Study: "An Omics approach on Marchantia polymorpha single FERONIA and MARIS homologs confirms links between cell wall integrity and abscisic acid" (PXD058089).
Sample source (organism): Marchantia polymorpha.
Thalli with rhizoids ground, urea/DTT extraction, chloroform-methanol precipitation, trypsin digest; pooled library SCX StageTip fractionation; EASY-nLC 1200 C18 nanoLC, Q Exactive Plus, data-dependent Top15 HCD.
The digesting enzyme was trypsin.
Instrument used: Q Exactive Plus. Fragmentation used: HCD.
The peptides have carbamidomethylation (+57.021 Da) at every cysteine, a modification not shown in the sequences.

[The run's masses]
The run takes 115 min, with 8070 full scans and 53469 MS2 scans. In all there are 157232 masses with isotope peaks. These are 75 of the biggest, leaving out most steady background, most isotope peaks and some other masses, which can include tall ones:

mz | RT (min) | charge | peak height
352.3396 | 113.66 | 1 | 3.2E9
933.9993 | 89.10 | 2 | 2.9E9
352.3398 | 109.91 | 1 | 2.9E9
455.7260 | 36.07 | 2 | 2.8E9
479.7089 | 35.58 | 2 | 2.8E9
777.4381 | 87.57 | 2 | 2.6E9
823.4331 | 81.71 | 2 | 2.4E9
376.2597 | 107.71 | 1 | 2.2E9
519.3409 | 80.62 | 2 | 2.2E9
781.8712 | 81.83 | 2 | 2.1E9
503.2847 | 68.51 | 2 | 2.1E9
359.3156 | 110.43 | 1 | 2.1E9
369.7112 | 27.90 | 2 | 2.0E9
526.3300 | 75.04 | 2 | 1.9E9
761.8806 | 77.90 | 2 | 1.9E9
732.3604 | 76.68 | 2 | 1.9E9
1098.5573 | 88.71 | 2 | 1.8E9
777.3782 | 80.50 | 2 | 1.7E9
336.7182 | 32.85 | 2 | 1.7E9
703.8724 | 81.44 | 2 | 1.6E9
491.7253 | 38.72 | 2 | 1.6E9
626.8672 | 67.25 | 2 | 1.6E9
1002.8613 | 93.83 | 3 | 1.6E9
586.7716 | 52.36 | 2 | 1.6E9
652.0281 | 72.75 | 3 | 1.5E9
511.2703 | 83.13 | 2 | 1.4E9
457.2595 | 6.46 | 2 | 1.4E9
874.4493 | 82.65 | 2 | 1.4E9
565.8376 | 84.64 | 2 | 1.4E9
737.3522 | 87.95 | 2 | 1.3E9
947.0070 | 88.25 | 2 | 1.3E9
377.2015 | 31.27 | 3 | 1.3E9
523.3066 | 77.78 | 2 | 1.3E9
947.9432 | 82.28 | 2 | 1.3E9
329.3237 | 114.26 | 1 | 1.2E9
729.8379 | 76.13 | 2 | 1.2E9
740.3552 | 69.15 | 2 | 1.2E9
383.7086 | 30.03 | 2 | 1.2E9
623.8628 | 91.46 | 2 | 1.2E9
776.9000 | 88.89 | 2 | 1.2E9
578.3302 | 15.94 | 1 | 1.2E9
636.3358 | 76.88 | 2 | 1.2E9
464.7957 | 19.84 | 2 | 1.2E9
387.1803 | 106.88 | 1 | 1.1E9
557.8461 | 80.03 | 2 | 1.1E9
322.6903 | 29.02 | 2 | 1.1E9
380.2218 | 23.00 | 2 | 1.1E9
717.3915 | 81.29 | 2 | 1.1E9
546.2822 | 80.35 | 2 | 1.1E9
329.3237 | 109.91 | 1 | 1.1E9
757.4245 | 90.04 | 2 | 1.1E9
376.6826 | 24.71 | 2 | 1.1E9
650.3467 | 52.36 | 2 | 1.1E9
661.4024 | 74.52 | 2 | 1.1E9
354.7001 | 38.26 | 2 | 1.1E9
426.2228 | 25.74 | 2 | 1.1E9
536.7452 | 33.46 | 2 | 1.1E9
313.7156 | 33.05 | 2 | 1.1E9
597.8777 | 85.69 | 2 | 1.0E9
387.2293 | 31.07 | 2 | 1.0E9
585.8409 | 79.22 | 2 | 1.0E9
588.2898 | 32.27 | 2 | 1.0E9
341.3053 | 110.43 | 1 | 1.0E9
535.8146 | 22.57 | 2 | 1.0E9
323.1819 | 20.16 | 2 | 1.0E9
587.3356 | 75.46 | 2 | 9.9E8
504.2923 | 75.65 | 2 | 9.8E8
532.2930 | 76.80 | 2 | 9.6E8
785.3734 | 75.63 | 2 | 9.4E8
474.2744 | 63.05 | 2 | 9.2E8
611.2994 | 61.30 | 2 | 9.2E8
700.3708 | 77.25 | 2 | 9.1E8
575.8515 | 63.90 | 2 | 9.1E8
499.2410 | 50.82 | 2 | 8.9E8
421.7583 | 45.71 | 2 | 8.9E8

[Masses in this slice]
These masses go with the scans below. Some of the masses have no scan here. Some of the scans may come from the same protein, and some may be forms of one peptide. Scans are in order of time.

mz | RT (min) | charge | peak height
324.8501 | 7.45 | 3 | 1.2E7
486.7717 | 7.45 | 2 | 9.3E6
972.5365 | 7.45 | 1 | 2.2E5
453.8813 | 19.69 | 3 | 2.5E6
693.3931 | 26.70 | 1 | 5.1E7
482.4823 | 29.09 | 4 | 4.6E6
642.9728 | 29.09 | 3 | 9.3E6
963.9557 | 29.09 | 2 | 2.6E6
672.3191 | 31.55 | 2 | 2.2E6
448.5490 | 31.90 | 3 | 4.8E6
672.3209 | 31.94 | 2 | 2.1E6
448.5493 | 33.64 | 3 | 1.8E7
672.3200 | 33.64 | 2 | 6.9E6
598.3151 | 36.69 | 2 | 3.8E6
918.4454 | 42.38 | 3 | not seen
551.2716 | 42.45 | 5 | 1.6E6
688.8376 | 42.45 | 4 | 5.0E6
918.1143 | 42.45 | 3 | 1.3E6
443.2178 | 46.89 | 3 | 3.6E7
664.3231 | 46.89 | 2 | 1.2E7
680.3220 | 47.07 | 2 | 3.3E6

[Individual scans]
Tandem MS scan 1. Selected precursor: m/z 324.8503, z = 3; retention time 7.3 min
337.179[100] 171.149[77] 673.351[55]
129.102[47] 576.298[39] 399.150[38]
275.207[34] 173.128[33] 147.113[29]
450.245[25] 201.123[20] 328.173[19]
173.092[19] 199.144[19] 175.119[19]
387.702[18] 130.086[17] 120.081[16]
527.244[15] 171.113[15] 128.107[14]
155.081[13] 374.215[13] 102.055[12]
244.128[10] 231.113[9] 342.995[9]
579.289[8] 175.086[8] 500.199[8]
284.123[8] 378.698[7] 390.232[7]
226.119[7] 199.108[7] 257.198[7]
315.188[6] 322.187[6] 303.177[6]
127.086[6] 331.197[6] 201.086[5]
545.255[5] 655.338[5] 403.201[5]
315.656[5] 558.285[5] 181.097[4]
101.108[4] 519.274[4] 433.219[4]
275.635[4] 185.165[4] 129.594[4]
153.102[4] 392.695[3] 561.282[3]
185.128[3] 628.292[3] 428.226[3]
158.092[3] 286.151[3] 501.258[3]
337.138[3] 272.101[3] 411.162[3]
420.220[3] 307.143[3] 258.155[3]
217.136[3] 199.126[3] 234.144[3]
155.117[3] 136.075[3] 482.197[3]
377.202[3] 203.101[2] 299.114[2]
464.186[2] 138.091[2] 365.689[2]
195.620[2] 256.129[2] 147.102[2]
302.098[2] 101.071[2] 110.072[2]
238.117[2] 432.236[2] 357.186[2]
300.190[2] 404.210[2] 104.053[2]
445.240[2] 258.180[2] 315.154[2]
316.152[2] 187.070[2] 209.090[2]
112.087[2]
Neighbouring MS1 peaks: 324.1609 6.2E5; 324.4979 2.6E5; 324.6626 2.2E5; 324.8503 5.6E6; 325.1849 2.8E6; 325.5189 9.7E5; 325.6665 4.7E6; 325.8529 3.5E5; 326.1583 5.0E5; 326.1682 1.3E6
Assignment: VVTPGEDKK
Confidence: near certain
From: Hyaluronan/mRNA-binding protein domain-containing protein (Mp_4g04410, A0AAF6B6A8)
Fragment ions: {"y1": 147.113, "y2": 275.207, "y3": 390.232, "y3++": 195.620, "y4": 519.274, "y5": 576.298, "y6": 673.351, "y6++": 337.179, "y7++": 387.702, "b2": 199.144, "b3": 300.190, "y1-H2O": 129.102, "y1-NH3": 130.086, "y2-H2O": 257.198, "y2-NH3": 258.180, "y2-NH3++": 129.594, "y5-H2O": 558.285, "y6-H2O": 655.338, "y6-H2O++": 328.173, "y7-H2O++": 378.698, "y8-H2O++": 428.226, "a2": 171.149, "int PG-CO": 127.086, "int PG": 155.081, "int TP-CO": 171.113, "int VT-CO": 173.128, "int TP-H2O": 181.097, "int GE": 187.070, "int TP": 199.108, "int VT": 201.123, "int TPG-H2O": 238.117, "int DK": 244.128, "int TPG": 256.129, "int PGE": 284.123, "int GED": 302.098, "int PGED": 399.150, "int PGEDK": 527.244, "immonium K": 101.108, "immonium E": 102.055}

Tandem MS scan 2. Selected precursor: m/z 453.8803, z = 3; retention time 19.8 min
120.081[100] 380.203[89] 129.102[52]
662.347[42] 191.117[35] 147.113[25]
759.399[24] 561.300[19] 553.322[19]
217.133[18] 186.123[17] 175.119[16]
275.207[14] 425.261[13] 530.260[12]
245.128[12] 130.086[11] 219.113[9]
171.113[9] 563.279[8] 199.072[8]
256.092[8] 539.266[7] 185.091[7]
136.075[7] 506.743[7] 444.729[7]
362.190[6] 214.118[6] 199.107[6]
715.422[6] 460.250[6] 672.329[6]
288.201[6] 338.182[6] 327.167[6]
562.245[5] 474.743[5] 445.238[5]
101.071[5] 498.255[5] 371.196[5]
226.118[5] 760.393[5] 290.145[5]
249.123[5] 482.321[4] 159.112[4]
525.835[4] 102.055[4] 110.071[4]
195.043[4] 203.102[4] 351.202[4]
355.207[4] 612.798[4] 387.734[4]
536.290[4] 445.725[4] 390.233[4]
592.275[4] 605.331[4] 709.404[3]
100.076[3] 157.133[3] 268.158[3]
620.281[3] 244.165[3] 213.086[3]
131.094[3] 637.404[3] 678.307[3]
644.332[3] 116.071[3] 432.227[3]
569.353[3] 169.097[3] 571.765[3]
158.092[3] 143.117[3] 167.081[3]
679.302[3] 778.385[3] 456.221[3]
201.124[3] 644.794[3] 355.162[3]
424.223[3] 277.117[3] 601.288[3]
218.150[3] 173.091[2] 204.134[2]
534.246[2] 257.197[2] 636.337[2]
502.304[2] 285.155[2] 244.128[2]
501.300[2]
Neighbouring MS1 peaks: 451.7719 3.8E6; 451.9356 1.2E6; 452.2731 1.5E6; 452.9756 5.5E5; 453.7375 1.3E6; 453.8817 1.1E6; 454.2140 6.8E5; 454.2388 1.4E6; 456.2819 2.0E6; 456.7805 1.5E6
Assignment: AFETM[+15.9949]QM[+15.9949]VDKK
Confidence: near certain
From: Hyaluronan/mRNA-binding protein domain-containing protein (Mp_4g04410, A0AAF6B6A8)
Fragment ions: {"y1": 147.113, "y2": 275.207, "y3": 390.233, "y5": 636.337, "y7++": 456.221, "y8++": 506.743, "y10++": 644.794, "b2": 219.113, "y1-H2O": 129.102, "y1-NH3": 130.086, "y2-H2O": 257.197, "y7-CH4SO++": 424.223, "y8-CH4SO++": 474.743, "y10-CH4SO++": 612.798, "a2": 191.117, "immonium Q": 101.071, "immonium E": 102.055, "immonium F": 120.081}

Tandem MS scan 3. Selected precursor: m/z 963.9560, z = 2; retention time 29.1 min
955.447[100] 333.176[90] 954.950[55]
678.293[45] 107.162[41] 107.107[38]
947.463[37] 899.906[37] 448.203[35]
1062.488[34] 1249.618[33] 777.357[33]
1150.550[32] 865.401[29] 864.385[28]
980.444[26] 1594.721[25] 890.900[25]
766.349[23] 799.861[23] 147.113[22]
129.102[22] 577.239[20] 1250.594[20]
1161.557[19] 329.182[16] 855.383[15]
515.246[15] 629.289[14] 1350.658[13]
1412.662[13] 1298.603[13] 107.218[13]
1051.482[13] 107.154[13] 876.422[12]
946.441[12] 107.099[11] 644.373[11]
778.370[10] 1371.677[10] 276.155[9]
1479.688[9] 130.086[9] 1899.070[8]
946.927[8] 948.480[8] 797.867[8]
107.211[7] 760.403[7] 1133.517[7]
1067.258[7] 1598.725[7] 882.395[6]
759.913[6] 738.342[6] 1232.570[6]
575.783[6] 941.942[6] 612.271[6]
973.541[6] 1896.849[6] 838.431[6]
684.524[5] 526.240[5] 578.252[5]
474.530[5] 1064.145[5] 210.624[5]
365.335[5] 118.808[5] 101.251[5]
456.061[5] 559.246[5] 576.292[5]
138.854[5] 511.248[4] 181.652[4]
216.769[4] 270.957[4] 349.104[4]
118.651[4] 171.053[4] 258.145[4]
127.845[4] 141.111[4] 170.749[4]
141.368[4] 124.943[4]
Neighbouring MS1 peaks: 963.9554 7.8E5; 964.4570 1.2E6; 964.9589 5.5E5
Assignment: KAEGENHVDAVVTEDGEK
Confidence: near certain
From: Hyaluronan/mRNA-binding protein domain-containing protein (Mp_4g04410, A0AAF6B6A8)
Fragment ions: {"y1": 147.113, "y2": 276.155, "y3": 333.176, "y4": 448.203, "y5": 577.239, "y6": 678.293, "y7": 777.357, "y8": 876.422, "y9": 947.463, "y10": 1062.488, "y11": 1161.557, "y12": 1298.603, "y13": 1412.662, "y15": 1598.725, "y15++": 799.861, "y16++": 864.385, "y17++": 899.906, "b3": 329.182, "b5": 515.246, "b6": 629.289, "b7": 766.349, "b8": 865.401, "b9": 980.444, "b10": 1051.482, "b10++": 526.240, "b11": 1150.550, "b11++": 575.783, "b12": 1249.618, "b13": 1350.658, "b14": 1479.688, "b15": 1594.721, "b15++": 797.867, "b17++": 890.900, "y1-H2O": 129.102, "y1-NH3": 130.086, "y2-H2O": 258.145, "y16-H2O++": 855.383, "b6-NH3": 612.271, "b11-NH3": 1133.517, "b12-NH3": 1232.570, "b17-NH3++": 882.395, "precursor-H2O++": 954.950, "precursor-NH3++": 955.447}

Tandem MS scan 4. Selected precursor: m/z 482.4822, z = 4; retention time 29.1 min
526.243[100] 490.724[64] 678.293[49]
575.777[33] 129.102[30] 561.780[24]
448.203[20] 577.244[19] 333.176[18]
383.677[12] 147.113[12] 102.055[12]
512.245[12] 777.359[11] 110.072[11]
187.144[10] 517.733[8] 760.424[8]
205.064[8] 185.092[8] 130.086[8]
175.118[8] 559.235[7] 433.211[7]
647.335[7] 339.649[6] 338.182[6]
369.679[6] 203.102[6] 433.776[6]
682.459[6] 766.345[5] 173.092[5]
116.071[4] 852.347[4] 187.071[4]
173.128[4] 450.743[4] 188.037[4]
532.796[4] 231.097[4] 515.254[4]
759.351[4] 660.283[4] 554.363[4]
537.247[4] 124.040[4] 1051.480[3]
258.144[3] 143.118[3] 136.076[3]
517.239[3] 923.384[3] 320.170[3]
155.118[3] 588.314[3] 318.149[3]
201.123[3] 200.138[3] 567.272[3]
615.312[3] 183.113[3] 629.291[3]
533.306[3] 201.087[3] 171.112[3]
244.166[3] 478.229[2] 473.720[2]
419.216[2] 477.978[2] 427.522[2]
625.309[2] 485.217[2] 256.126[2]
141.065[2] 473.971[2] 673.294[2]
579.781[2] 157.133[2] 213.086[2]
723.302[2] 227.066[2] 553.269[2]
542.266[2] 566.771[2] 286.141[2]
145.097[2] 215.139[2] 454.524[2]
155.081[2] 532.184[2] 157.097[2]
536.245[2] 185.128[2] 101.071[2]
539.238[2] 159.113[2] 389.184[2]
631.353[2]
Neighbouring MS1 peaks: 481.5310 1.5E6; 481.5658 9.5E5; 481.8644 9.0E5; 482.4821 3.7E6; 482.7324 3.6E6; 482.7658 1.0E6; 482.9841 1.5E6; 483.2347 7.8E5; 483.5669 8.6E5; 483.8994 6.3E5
The same neutral mass as scan 3, at another charge and at about the same time. The peaks in common include scan 3's b10++, b11++, y1, y3, y4, y5, y6 and y7.
Assignment: KAEGENHVDAVVTEDGEK
Confidence: near certain
From: Hyaluronan/mRNA-binding protein domain-containing protein (Mp_4g04410, A0AAF6B6A8)
Fragment ions: {"y1": 147.113, "y3": 333.176, "y4": 448.203, "y5": 577.244, "y6": 678.293, "y6++": 339.649, "y7": 777.359, "y7++": 389.184, "b2": 200.138, "b6": 629.291, "b7": 766.345, "b7++": 383.677, "b8++": 433.211, "b9++": 490.724, "b10": 1051.480, "b10++": 526.243, "b11++": 575.777, "b12++": 625.309, "y1-H2O": 129.102, "y1-NH3": 130.086, "y2-H2O": 258.144, "y5-H2O": 559.235, "y6-H2O": 660.283, "y7-H2O": 759.351, "b2-NH3": 183.113, "b4-NH3++": 185.092, "b10-H2O++": 517.239, "b10-NH3++": 517.733, "b11-H2O++": 566.771, "precursor-H2O++++": 477.978, "precursor-NH3++++": 478.229, "int AV-CO": 143.118, "int AV": 171.112, "int AE-CO": 173.092, "int VT-CO": 173.128, "int EG": 187.071, "int AE": 201.087, "int VT": 201.123, "int TE-CO": 203.102, "int TE-H2O": 213.086, "int TE": 231.097, "int VDA": 286.141, "immonium E": 102.055, "immonium H": 110.072, "b11-H2O++ 13C": 567.272}

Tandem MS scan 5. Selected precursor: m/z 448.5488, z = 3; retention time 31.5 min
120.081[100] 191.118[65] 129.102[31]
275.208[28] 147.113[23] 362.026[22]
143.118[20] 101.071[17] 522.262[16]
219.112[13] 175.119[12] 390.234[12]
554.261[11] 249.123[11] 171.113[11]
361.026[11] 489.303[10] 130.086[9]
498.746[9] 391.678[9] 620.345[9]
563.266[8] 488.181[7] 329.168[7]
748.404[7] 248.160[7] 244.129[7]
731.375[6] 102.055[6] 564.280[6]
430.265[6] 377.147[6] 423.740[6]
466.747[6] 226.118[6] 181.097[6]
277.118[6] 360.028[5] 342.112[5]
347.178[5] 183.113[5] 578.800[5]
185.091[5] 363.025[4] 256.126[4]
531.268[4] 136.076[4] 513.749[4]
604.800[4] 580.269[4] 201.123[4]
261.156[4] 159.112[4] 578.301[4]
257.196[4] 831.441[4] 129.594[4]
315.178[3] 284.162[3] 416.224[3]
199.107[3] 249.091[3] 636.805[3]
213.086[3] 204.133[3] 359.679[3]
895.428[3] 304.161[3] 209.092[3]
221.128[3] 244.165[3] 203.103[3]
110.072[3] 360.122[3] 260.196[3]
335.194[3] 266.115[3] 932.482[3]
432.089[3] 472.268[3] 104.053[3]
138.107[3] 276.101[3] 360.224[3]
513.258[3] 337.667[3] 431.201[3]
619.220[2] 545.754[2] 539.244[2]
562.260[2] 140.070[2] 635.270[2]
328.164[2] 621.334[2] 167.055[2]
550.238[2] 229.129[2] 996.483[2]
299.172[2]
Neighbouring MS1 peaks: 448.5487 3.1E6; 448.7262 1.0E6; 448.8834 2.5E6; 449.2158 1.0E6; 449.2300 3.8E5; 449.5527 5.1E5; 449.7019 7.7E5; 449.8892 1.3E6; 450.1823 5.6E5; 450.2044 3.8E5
Relative to scan 2, the neutral mass is about 15.99 Da lighter. The peaks in common include that scan's b2, y1, y2 and y3. Shifted by that mass, divided by the ion's charge: scan 2's y5 to 620.345, y8++ to 498.746, y10++ to 636.805.
Assignment: AFETM[+15.9949]QMVDKK
Confidence: near certain
From: Hyaluronan/mRNA-binding protein domain-containing protein (Mp_4g04410, A0AAF6B6A8)
Fragment ions: {"y1": 147.113, "y2": 275.208, "y2++": 138.107, "y3": 390.234, "y4": 489.303, "y5": 620.345, "y6": 748.404, "y7": 895.428, "y8": 996.483, "y8++": 498.746, "y9++": 563.266, "y10++": 636.805, "b2": 219.112, "y1-H2O": 129.102, "y1-NH3": 130.086, "y2-H2O": 257.196, "y2-NH3++": 129.594, "y6-NH3": 731.375, "y7-CH4SO": 831.441, "y8-CH4SO": 932.482, "y8-CH4SO++": 466.747, "y9-CH4SO++": 531.268, "y9-H2O++": 554.261, "y10-CH4SO++": 604.800, "a2": 191.118, "int DK": 244.129, "int TM[+15.9949]": 249.091, "int FE-CO": 249.123, "int M[+15.9949]Q": 276.101, "int FE": 277.118, "int TM[+15.9949]Q": 377.147, "immonium Q": 101.071, "immonium E": 102.055, "immonium M": 104.053, "immonium F": 120.081}

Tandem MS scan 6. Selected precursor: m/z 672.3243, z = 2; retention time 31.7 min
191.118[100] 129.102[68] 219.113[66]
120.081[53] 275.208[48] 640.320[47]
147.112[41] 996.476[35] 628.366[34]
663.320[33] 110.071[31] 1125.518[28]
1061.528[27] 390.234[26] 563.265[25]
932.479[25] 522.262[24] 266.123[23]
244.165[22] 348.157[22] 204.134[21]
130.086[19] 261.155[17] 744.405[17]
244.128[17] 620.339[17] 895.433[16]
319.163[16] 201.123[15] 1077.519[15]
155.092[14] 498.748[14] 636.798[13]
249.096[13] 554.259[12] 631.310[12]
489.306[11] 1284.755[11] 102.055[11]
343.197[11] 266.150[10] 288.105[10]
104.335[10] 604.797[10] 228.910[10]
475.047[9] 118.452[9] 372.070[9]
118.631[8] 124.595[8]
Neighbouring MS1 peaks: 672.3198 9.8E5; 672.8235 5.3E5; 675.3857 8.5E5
Same neutral mass as scan 5, at another charge and at about the same time. Shared peaks include that scan's y3, y4, y5, y7, y8, y8++, y9++ and y10++.
Assignment: AFETM[+15.9949]QMVDKK
Confidence: very likely
From: Hyaluronan/mRNA-binding protein domain-containing protein (Mp_4g04410, A0AAF6B6A8)
Fragment ions: {"y1": 147.112, "y2": 275.208, "y3": 390.234, "y4": 489.306, "y5": 620.339, "y7": 895.433, "y8": 996.476, "y8++": 498.748, "y9": 1125.518, "y9++": 563.265, "y10++": 636.798, "b2": 219.113, "b3": 348.157, "y1-H2O": 129.102, "y1-NH3": 130.086, "y8-CH4SO": 932.479, "y9-CH4SO": 1061.528, "y9-H2O++": 554.259, "y10-CH4SO++": 604.797, "a2": 191.118, "precursor-CH4SO++": 640.320, "precursor-H2O++": 663.320, "int DK": 244.128, "int VDK": 343.197, "immonium E": 102.055, "immonium F": 120.081}

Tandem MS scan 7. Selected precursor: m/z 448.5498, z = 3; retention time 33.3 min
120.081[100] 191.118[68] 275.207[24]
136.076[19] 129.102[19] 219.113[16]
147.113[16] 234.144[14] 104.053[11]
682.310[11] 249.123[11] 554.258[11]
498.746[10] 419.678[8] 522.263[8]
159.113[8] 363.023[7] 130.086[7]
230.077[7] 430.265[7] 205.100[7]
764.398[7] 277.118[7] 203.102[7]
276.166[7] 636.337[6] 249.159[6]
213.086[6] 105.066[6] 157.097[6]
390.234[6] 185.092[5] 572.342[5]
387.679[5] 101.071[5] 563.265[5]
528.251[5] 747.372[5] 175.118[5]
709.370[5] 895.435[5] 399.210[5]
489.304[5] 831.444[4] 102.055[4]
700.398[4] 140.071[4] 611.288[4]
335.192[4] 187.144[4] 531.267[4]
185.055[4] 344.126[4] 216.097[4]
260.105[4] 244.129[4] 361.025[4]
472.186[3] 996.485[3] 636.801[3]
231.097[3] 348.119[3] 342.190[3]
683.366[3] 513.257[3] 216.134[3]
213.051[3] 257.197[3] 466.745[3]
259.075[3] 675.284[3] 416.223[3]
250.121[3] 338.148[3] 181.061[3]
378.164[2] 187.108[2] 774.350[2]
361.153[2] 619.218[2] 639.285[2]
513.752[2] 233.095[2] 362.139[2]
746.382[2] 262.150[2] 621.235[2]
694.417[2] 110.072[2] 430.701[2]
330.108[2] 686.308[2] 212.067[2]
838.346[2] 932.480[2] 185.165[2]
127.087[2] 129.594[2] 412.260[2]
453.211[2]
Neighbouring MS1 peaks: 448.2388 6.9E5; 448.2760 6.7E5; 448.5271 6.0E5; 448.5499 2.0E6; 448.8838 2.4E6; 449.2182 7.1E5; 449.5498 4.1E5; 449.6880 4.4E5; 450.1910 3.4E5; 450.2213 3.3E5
Same precursor as scan 5, but 2 min later. A modification may sit on another residue here, which would move the fragments between the two sites. The peaks in common include that scan's y2, y3, y4, y7, y8, y8++, y9++ and y10++.
Assignment: AFETMQM[+15.9949]VDKK
Confidence: near certain
From: Hyaluronan/mRNA-binding protein domain-containing protein (Mp_4g04410, A0AAF6B6A8)
Fragment ions: {"y1": 147.113, "y2": 275.207, "y3": 390.234, "y4": 489.304, "y5": 636.337, "y6": 764.398, "y7": 895.435, "y8": 996.485, "y8++": 498.746, "y9++": 563.265, "y10++": 636.801, "b2": 219.113, "y1-H2O": 129.102, "y1-NH3": 130.086, "y2-H2O": 257.197, "y2-NH3++": 129.594, "y3-NH3++": 187.108, "y5-CH4SO": 572.342, "y6-CH4SO": 700.398, "y6-H2O": 746.382, "y6-NH3": 747.372, "y7-CH4SO": 831.444, "y8-CH4SO": 932.480, "y8-CH4SO++": 466.745, "y9-CH4SO++": 531.267, "y9-H2O++": 554.258, "a2": 191.118, "int ET-CO": 203.102, "int TM-CO": 205.100, "int ET-H2O": 213.086, "int DK-CO": 216.134, "int ET": 231.097, "int TM": 233.095, "int DK": 244.129, "int FE-CO": 249.123, "int MQ": 260.105, "int FE": 277.118, "int ETM-H2O": 344.126, "int TMQ": 361.153, "int ETM": 362.139, "int FET": 378.164, "immonium Q": 101.071, "immonium E": 102.055, "immonium M": 104.053, "immonium F": 120.081}

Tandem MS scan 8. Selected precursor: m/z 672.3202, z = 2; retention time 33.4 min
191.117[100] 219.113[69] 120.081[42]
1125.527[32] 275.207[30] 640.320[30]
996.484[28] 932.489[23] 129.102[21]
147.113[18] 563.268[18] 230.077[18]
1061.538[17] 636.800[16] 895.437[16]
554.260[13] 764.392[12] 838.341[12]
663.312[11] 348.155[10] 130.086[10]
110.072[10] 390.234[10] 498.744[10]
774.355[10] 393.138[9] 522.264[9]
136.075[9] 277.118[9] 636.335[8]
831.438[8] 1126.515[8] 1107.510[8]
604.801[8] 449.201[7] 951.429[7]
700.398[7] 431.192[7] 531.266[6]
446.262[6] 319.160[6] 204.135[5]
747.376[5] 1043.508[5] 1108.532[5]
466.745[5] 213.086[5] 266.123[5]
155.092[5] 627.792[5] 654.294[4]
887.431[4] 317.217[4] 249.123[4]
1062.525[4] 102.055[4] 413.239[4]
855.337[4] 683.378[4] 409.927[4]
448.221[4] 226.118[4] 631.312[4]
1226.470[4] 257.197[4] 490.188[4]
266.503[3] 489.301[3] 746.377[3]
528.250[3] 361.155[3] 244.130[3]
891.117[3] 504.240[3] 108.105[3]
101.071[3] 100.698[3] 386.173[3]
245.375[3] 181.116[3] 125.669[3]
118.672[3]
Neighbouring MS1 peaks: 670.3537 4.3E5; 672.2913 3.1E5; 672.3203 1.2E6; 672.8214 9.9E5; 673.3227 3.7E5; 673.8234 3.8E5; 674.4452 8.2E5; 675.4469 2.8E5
The same neutral mass as scan 5, at another charge, but 2 min later. A modification may sit on another residue here, which would move the fragments between the two sites. The peaks in common include that scan's y2, y3, y4, y7, y8, y8++, y9++ and y10++.
Assignment: AFETMQM[+15.9949]VDKK
Confidence: near certain
From: Hyaluronan/mRNA-binding protein domain-containing protein (Mp_4g04410, A0AAF6B6A8)
Fragment ions: {"y1": 147.113, "y2": 275.207, "y3": 390.234, "y4": 489.301, "y5": 636.335, "y6": 764.392, "y7": 895.437, "y7++": 448.221, "y8": 996.484, "y8++": 498.744, "y9": 1125.527, "y9++": 563.268, "y10++": 636.800, "b2": 219.113, "b3": 348.155, "b4": 449.201, "b7": 855.337, "y1-H2O": 129.102, "y1-NH3": 130.086, "y2-H2O": 257.197, "y6-CH4SO": 700.398, "y6-H2O": 746.377, "y6-NH3": 747.376, "y7-CH4SO": 831.438, "y8-CH4SO": 932.489, "y8-CH4SO++": 466.745, "y9-H2O": 1107.510, "y9-CH4SO++": 531.266, "y9-H2O++": 554.260, "y10-CH4SO++": 604.801, "y10-H2O++": 627.792, "b4-H2O": 431.192, "a2": 191.117, "precursor-CH4SO++": 640.320, "precursor-H2O++": 663.312, "int DK": 244.130, "int FE-CO": 249.123, "int FE": 277.118, "int TMQ": 361.155, "immonium Q": 101.071, "immonium E": 102.055, "immonium F": 120.081}

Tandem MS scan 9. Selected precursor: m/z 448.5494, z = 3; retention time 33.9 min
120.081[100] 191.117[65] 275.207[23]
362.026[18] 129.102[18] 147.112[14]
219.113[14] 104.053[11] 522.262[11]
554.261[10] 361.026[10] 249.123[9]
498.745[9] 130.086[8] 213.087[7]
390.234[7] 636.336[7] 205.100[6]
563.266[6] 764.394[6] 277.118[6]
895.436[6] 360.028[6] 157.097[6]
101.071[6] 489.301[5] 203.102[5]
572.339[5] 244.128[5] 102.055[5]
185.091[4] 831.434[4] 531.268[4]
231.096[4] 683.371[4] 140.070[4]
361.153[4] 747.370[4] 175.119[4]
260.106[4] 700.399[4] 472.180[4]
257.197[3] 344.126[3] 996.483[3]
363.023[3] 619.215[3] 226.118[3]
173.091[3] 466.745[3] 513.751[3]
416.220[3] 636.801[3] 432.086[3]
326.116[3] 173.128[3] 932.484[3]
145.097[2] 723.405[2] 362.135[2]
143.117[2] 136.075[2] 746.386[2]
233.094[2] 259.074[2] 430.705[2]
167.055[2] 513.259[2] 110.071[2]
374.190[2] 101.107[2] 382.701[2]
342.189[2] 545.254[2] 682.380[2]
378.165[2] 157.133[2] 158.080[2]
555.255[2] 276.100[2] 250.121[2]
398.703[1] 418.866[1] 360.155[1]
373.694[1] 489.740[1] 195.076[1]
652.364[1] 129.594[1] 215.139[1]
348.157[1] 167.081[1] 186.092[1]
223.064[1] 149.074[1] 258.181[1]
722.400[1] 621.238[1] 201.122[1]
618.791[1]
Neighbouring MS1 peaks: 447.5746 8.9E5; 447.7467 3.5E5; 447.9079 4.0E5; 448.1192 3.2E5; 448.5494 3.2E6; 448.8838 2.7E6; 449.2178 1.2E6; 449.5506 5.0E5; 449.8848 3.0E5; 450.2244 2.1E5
The same neutral mass as scan 8, in a different charge state and at about the same time. Recurring here: scan 8's y4, y5, y6, y7, y8, y8++, y9++ and y10++.
Assignment: AFETMQM[+15.9949]VDKK
Confidence: near certain
From: Hyaluronan/mRNA-binding protein domain-containing protein (Mp_4g04410, A0AAF6B6A8)
Fragment ions: {"y1": 147.112, "y2": 275.207, "y3": 390.234, "y4": 489.301, "y5": 636.336, "y6": 764.394, "y6++": 382.701, "y7": 895.436, "y8": 996.483, "y8++": 498.745, "y9++": 563.266, "y10++": 636.801, "b2": 219.113, "b3": 348.157, "y1-H2O": 129.102, "y1-NH3": 130.086, "y2-H2O": 257.197, "y2-NH3": 258.181, "y2-NH3++": 129.594, "y5-CH4SO": 572.339, "y6-CH4SO": 700.399, "y6-H2O": 746.386, "y6-NH3": 747.370, "y6-H2O++": 373.694, "y6-NH3++": 374.190, "y7-CH4SO": 831.434, "y8-CH4SO": 932.484, "y8-CH4SO++": 466.745, "y8-H2O++": 489.740, "y9-CH4SO++": 531.268, "y9-H2O++": 554.261, "a2": 191.117, "int ET-CO": 203.102, "int TM-CO": 205.100, "int ET-H2O": 213.087, "int ET": 231.096, "int TM": 233.094, "int DK": 244.128, "int FE-CO": 249.123, "int MQ": 260.106, "int QM[+15.9949]": 276.100, "int FE": 277.118, "int ETM-H2O": 344.126, "int FET-H2O": 360.155, "int TMQ": 361.153, "int ETM": 362.135, "int FET": 378.165, "immonium Q": 101.071, "immonium K": 101.107, "immonium E": 102.055, "immonium M": 104.053, "immonium F": 120.081}

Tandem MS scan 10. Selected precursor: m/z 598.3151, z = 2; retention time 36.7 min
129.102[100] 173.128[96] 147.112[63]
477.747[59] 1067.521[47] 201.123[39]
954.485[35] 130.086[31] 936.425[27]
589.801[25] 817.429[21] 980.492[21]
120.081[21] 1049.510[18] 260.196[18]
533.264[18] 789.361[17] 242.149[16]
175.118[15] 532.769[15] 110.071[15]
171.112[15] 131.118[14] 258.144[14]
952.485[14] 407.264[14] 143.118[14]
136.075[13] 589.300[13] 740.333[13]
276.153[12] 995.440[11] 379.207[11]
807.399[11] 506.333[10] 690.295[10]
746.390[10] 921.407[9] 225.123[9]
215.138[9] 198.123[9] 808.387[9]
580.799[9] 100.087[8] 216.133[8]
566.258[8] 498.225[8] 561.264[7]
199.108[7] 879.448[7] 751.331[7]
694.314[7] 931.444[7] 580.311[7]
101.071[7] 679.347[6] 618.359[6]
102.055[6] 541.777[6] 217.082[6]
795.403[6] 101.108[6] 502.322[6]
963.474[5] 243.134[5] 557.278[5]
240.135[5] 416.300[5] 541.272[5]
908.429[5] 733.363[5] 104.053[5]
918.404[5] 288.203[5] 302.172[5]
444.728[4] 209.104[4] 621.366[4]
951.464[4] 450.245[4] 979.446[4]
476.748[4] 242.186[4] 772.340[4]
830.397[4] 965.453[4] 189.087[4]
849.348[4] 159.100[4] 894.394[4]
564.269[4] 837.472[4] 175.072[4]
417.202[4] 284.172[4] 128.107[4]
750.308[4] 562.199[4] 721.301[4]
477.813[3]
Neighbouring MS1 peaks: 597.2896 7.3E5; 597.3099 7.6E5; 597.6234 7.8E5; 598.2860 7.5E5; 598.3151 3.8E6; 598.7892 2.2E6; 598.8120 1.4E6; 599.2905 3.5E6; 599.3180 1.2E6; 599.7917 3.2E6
Assignment: KSTEEDVFIK
Confidence: near certain
From: Hyaluronan/mRNA-binding protein domain-containing protein (Mp_4g04410, A0AAF6B6A8)
Fragment ions: {"y1": 147.112, "y2": 260.196, "y3": 407.264, "y4": 506.333, "y5": 621.366, "y7": 879.448, "y8": 980.492, "y9": 1067.521, "b2": 216.133, "b6": 690.295, "b7": 789.361, "b8": 936.425, "b9": 1049.510, "y1-H2O": 129.102, "y1-NH3": 130.086, "y2-H2O": 242.186, "y8-NH3": 963.474, "b2-H2O": 198.123, "b2-NH3": 199.108, "b7-NH3": 772.340, "a1": 101.108, "a8": 908.429, "precursor-H2O++": 589.300, "precursor-NH3++": 589.801, "immonium E": 102.055, "immonium F": 120.081}
Apparently also in the isolation window: IQHAEDLIEK [z=2] - b2 242.149, y2 276.153, b3 379.207, b4 450.245, y4 502.322, b6 694.314, y6 746.390, b7 807.399, y7 817.429, y8 954.485

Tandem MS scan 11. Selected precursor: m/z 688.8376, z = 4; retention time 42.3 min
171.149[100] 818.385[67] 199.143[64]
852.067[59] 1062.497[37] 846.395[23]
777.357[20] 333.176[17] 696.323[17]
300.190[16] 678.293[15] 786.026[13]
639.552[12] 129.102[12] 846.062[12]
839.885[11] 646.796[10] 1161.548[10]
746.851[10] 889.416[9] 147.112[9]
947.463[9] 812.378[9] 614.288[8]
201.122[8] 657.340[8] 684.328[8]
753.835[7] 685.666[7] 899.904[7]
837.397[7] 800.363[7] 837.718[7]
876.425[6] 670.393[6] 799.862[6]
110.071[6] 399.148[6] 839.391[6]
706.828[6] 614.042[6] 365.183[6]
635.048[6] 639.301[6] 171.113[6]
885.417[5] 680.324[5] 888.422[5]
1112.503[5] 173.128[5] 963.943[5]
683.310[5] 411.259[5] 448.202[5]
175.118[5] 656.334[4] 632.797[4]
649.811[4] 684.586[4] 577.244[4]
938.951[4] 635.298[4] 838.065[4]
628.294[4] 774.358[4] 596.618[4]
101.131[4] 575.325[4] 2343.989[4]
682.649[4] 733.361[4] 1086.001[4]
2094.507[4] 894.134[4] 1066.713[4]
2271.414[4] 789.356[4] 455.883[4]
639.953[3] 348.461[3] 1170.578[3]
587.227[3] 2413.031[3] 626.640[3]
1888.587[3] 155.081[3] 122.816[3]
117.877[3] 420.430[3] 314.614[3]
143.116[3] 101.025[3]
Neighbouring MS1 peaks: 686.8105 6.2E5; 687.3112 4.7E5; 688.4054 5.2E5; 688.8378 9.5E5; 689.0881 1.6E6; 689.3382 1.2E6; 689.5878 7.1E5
Compared with scan 4, this peptide measures about 825.42 Da heavier. Recurring here: scan 4's y1, y3, y4, y5, y6 and y7. Shifted by that mass, divided by the ion's charge: that scan's b10++ to 938.951 (b18++ here).
Assignment: VVTPGEDKKAEGENHVDAVVTEDGEK
Confidence: near certain
From: Hyaluronan/mRNA-binding protein domain-containing protein (Mp_4g04410, A0AAF6B6A8)
Fragment ions: {"y1": 147.112, "y3": 333.176, "y4": 448.202, "y5": 577.244, "y6": 678.293, "y7": 777.357, "y8": 876.425, "y9": 947.463, "y10": 1062.497, "y11": 1161.548, "y12++": 649.811, "y13++": 706.828, "y15++": 799.862, "y17++": 899.904, "y18++": 963.943, "y19+++": 685.666, "y22+++": 786.026, "y23+++": 818.385, "y23++++": 614.042, "y24+++": 852.067, "y24++++": 639.301, "b2": 199.143, "b3": 300.190, "b18++": 938.951, "y1-H2O": 129.102, "b7-H2O": 680.324, "b16-NH3++": 837.397, "a2": 171.149, "precursor-H2O++++": 684.328, "precursor-NH3++++": 684.586, "int AV-CO": 143.116, "int PG": 155.081, "int AV": 171.113, "int VT-CO": 173.128, "int VT": 201.122, "int PGED": 399.148, "immonium H": 110.071, "y23++++ 13C": 614.288, "y24++++ 13C": 639.552, "y15++ 13C": 800.363}

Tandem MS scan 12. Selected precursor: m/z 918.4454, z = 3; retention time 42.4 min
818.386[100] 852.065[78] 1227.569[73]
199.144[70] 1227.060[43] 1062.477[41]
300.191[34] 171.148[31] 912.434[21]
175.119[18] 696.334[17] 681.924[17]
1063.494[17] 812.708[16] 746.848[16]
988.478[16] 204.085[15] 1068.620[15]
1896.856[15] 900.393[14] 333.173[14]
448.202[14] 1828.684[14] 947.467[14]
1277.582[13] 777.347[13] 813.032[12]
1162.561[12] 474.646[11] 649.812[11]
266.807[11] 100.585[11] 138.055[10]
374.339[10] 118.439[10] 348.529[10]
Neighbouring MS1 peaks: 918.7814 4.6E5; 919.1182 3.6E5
Assignment: VVTPGEDKKAEGENHVDAVVTEDGEK via the M+1 peak
Confidence: very likely
From: Hyaluronan/mRNA-binding protein domain-containing protein (Mp_4g04410, A0AAF6B6A8)
Fragment ions: {"y3": 333.173, "y4": 448.202, "y7": 777.347, "y9": 947.467, "y10": 1062.477, "y12++": 649.812, "y23++": 1227.060, "y24++": 1277.582, "y24+++": 852.065, "b2": 199.144, "b3": 300.191, "b19++": 988.478, "a2": 171.148, "precursor-NH3+++": 912.434, "y23++ 13C": 1227.569}

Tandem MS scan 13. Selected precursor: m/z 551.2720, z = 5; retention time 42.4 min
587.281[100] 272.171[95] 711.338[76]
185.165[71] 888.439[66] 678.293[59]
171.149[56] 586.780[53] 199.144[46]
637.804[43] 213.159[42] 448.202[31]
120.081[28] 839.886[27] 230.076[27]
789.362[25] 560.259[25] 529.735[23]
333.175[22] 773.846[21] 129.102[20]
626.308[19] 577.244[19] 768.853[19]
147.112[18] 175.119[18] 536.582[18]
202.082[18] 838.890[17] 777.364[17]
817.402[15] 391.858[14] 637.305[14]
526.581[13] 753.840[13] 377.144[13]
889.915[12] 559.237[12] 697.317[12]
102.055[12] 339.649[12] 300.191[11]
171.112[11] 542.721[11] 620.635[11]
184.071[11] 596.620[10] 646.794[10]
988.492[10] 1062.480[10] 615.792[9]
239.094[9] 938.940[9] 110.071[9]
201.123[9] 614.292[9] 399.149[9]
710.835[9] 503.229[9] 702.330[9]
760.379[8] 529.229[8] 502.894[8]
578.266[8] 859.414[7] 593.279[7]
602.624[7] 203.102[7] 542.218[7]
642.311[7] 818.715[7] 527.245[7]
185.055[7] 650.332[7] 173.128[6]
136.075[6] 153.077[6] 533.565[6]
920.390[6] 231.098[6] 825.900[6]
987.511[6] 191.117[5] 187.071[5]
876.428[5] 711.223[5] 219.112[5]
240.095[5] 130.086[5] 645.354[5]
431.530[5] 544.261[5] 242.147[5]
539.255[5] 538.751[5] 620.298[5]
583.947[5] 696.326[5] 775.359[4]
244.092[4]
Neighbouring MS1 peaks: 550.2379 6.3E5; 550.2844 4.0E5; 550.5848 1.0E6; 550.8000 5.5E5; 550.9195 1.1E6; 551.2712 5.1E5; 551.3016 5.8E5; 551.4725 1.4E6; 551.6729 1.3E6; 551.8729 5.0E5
Same neutral mass as scan 11, at another charge and at about the same time. The peaks in common include that scan's b3, y1, y3, y4, y5, y6, y7 and y8.
Assignment: VVTPGEDKKAEGENHVDAVVTEDGEK
Confidence: very likely
From: Hyaluronan/mRNA-binding protein domain-containing protein (Mp_4g04410, A0AAF6B6A8)
Fragment ions: {"y1": 147.112, "y3": 333.175, "y4": 448.202, "y5": 577.244, "y6": 678.293, "y6++": 339.649, "y7": 777.364, "y8": 876.428, "b2": 199.144, "b3": 300.191, "b17+++": 602.624, "b18+++": 626.308, "b19++": 988.492, "y1-H2O": 129.102, "y1-NH3": 130.086, "y5-H2O": 559.237, "a2": 171.149, "int PGED": 399.149, "int PGEDK": 527.245, "immonium E": 102.055, "immonium H": 110.071}

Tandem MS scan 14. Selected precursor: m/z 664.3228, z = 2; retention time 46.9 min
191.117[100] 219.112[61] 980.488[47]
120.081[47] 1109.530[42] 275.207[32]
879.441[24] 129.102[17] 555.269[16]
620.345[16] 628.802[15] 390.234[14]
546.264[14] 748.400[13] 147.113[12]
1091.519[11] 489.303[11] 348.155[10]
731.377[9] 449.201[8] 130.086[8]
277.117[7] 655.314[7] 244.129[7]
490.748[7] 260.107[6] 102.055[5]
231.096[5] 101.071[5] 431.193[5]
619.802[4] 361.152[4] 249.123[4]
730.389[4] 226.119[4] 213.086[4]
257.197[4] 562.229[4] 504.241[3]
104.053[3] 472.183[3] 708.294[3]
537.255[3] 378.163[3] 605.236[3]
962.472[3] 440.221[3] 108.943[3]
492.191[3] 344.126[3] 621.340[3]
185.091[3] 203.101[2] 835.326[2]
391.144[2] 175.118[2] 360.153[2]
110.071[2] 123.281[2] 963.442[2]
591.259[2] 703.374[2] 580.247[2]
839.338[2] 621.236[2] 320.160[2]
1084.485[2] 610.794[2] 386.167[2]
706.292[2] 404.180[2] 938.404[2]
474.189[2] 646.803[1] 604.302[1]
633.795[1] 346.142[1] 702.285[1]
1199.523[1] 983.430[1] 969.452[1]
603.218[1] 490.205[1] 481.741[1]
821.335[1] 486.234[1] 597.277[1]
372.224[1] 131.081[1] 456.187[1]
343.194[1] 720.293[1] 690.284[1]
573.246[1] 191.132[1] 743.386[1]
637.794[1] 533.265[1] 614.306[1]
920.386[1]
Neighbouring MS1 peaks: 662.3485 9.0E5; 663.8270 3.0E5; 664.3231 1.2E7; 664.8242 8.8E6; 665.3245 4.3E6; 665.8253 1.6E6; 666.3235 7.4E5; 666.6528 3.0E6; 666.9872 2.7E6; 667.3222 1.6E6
Relative to scan 5, the neutral mass is about 15.99 Da lighter. The peaks in common include scan 5's b2, y1, y2, y3, y4, y5 and y6. Moved by the same mass, divided by the ion's charge: scan 5's y7 to 879.441, y8 to 980.488, y8++ to 490.748, y9++ to 555.269, y10++ to 628.802.
Assignment: AFETMQMVDKK
Confidence: near certain
From: Hyaluronan/mRNA-binding protein domain-containing protein (Mp_4g04410, A0AAF6B6A8)
Fragment ions: {"y1": 147.113, "y2": 275.207, "y3": 390.234, "y4": 489.303, "y5": 620.345, "y6": 748.400, "y7": 879.441, "y7++": 440.221, "y8": 980.488, "y8++": 490.748, "y9": 1109.530, "y9++": 555.269, "y10++": 628.802, "b2": 219.112, "b3": 348.155, "b4": 449.201, "b5": 580.247, "b6": 708.294, "b7": 839.338, "b8": 938.404, "y1-H2O": 129.102, "y1-NH3": 130.086, "y2-H2O": 257.197, "y3-H2O": 372.224, "y6-H2O": 730.389, "y6-NH3": 731.377, "y8-H2O": 962.472, "y8-H2O++": 481.741, "y9-H2O": 1091.519, "y9-H2O++": 546.264, "y10-H2O++": 619.802, "b4-H2O": 431.193, "b5-H2O": 562.229, "b6-H2O": 690.284, "b7-H2O": 821.335, "a2": 191.117, "a3": 320.160, "precursor-H2O++": 655.314, "int ET-CO": 203.101, "int ET-H2O": 213.086, "int ET": 231.096, "int DK": 244.129, "int FE-CO": 249.123, "int MQ": 260.107, "int FE": 277.117, "int VDK": 343.194, "int MVD": 346.142, "int FET-H2O": 360.153, "int TMQ": 361.152, "int FET": 378.163, "int MQM": 391.144, "int TMQM": 492.191, "immonium Q": 101.071, "immonium E": 102.055, "immonium M": 104.053, "immonium F": 120.081}

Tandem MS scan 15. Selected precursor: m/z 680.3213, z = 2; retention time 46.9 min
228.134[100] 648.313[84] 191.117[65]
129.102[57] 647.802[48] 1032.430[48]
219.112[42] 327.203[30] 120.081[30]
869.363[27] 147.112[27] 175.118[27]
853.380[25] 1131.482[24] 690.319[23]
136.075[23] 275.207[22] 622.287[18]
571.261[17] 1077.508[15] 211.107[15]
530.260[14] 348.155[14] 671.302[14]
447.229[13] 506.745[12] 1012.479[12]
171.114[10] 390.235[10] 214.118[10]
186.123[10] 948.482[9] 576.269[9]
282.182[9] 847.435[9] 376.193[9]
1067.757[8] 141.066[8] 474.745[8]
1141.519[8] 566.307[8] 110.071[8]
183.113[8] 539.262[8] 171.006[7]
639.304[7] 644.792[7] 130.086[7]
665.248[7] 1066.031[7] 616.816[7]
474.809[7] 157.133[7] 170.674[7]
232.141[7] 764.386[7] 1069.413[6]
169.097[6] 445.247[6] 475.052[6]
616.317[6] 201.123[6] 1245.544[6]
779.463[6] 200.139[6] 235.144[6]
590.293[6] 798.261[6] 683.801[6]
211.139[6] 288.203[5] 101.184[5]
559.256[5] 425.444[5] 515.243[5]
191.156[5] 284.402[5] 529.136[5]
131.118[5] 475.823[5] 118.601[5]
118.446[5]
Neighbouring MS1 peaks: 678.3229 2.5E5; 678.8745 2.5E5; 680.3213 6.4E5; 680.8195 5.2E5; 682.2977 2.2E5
Same neutral mass as scan 2, at another charge, but 27 min later. Shared peaks include that scan's b2, y1, y2, y3, y8++ and y10++.
Assignment: AFETM[+15.9949]QM[+15.9949]VDKK
Confidence: near certain
From: Hyaluronan/mRNA-binding protein domain-containing protein (Mp_4g04410, A0AAF6B6A8)
Fragment ions: {"y1": 147.112, "y2": 275.207, "y3": 390.235, "y8": 1012.479, "y8++": 506.745, "y9": 1141.519, "y9++": 571.261, "y10++": 644.792, "b2": 219.112, "b3": 348.155, "y1-H2O": 129.102, "y1-NH3": 130.086, "y7-CH4SO": 847.435, "y8-CH4SO": 948.482, "y8-CH4SO++": 474.745, "y9-CH4SO++": 539.262, "a2": 191.117, "precursor-CH4SO++": 648.313, "immonium F": 120.081}

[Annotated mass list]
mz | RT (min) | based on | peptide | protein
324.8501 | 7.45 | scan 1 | VVTPGEDKK | Hyaluronan/mRNA-binding protein domain-containing protein (A0AAF6B6A8)
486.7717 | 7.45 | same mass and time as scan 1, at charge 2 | VVTPGEDKK | Hyaluronan/mRNA-binding protein domain-containing protein (A0AAF6B6A8)
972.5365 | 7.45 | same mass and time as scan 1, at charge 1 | VVTPGEDKK | Hyaluronan/mRNA-binding protein domain-containing protein (A0AAF6B6A8)
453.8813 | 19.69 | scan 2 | AFETM[+15.9949]QM[+15.9949]VDKK | Hyaluronan/mRNA-binding protein domain-containing protein (A0AAF6B6A8)
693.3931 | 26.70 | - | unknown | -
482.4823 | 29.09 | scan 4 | KAEGENHVDAVVTEDGEK | Hyaluronan/mRNA-binding protein domain-containing protein (A0AAF6B6A8)
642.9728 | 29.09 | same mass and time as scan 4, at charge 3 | KAEGENHVDAVVTEDGEK | Hyaluronan/mRNA-binding protein domain-containing protein (A0AAF6B6A8)
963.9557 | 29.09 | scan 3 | KAEGENHVDAVVTEDGEK | Hyaluronan/mRNA-binding protein domain-containing protein (A0AAF6B6A8)
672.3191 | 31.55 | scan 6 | AFETM[+15.9949]QMVDKK | Hyaluronan/mRNA-binding protein domain-containing protein (A0AAF6B6A8)
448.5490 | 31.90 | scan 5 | AFETM[+15.9949]QMVDKK | Hyaluronan/mRNA-binding protein domain-containing protein (A0AAF6B6A8)
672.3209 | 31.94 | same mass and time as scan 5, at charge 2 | AFETM[+15.9949]QMVDKK | Hyaluronan/mRNA-binding protein domain-containing protein (A0AAF6B6A8)
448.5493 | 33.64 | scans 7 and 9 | AFETMQM[+15.9949]VDKK | Hyaluronan/mRNA-binding protein domain-containing protein (A0AAF6B6A8)
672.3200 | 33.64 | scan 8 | AFETMQM[+15.9949]VDKK | Hyaluronan/mRNA-binding protein domain-containing protein (A0AAF6B6A8)
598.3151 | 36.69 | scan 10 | KSTEEDVFIK | Hyaluronan/mRNA-binding protein domain-containing protein (A0AAF6B6A8)
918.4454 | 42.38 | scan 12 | VVTPGEDKKAEGENHVDAVVTEDGEK via the M+1 peak | Hyaluronan/mRNA-binding protein domain-containing protein (A0AAF6B6A8)
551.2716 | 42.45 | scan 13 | VVTPGEDKKAEGENHVDAVVTEDGEK | Hyaluronan/mRNA-binding protein domain-containing protein (A0AAF6B6A8)
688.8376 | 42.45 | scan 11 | VVTPGEDKKAEGENHVDAVVTEDGEK | Hyaluronan/mRNA-binding protein domain-containing protein (A0AAF6B6A8)
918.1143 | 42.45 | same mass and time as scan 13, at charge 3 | VVTPGEDKKAEGENHVDAVVTEDGEK | Hyaluronan/mRNA-binding protein domain-containing protein (A0AAF6B6A8)
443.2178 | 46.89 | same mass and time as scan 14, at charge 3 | AFETMQMVDKK | Hyaluronan/mRNA-binding protein domain-containing protein (A0AAF6B6A8)
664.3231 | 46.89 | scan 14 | AFETMQMVDKK | Hyaluronan/mRNA-binding protein domain-containing protein (A0AAF6B6A8)
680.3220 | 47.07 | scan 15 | AFETM[+15.9949]QM[+15.9949]VDKK | Hyaluronan/mRNA-binding protein domain-containing protein (A0AAF6B6A8)

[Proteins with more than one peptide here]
- Scans 1, 2, 3, 4, 5, 6, 7, 8, 9, 10, 11, 12, 13, 14 and 15: 5 peptides of Hyaluronan/mRNA-binding protein domain-containing protein (Mp_4g04410, A0AAF6B6A8). These scans cover residues 238-263 and 304-323 of its 419 residues.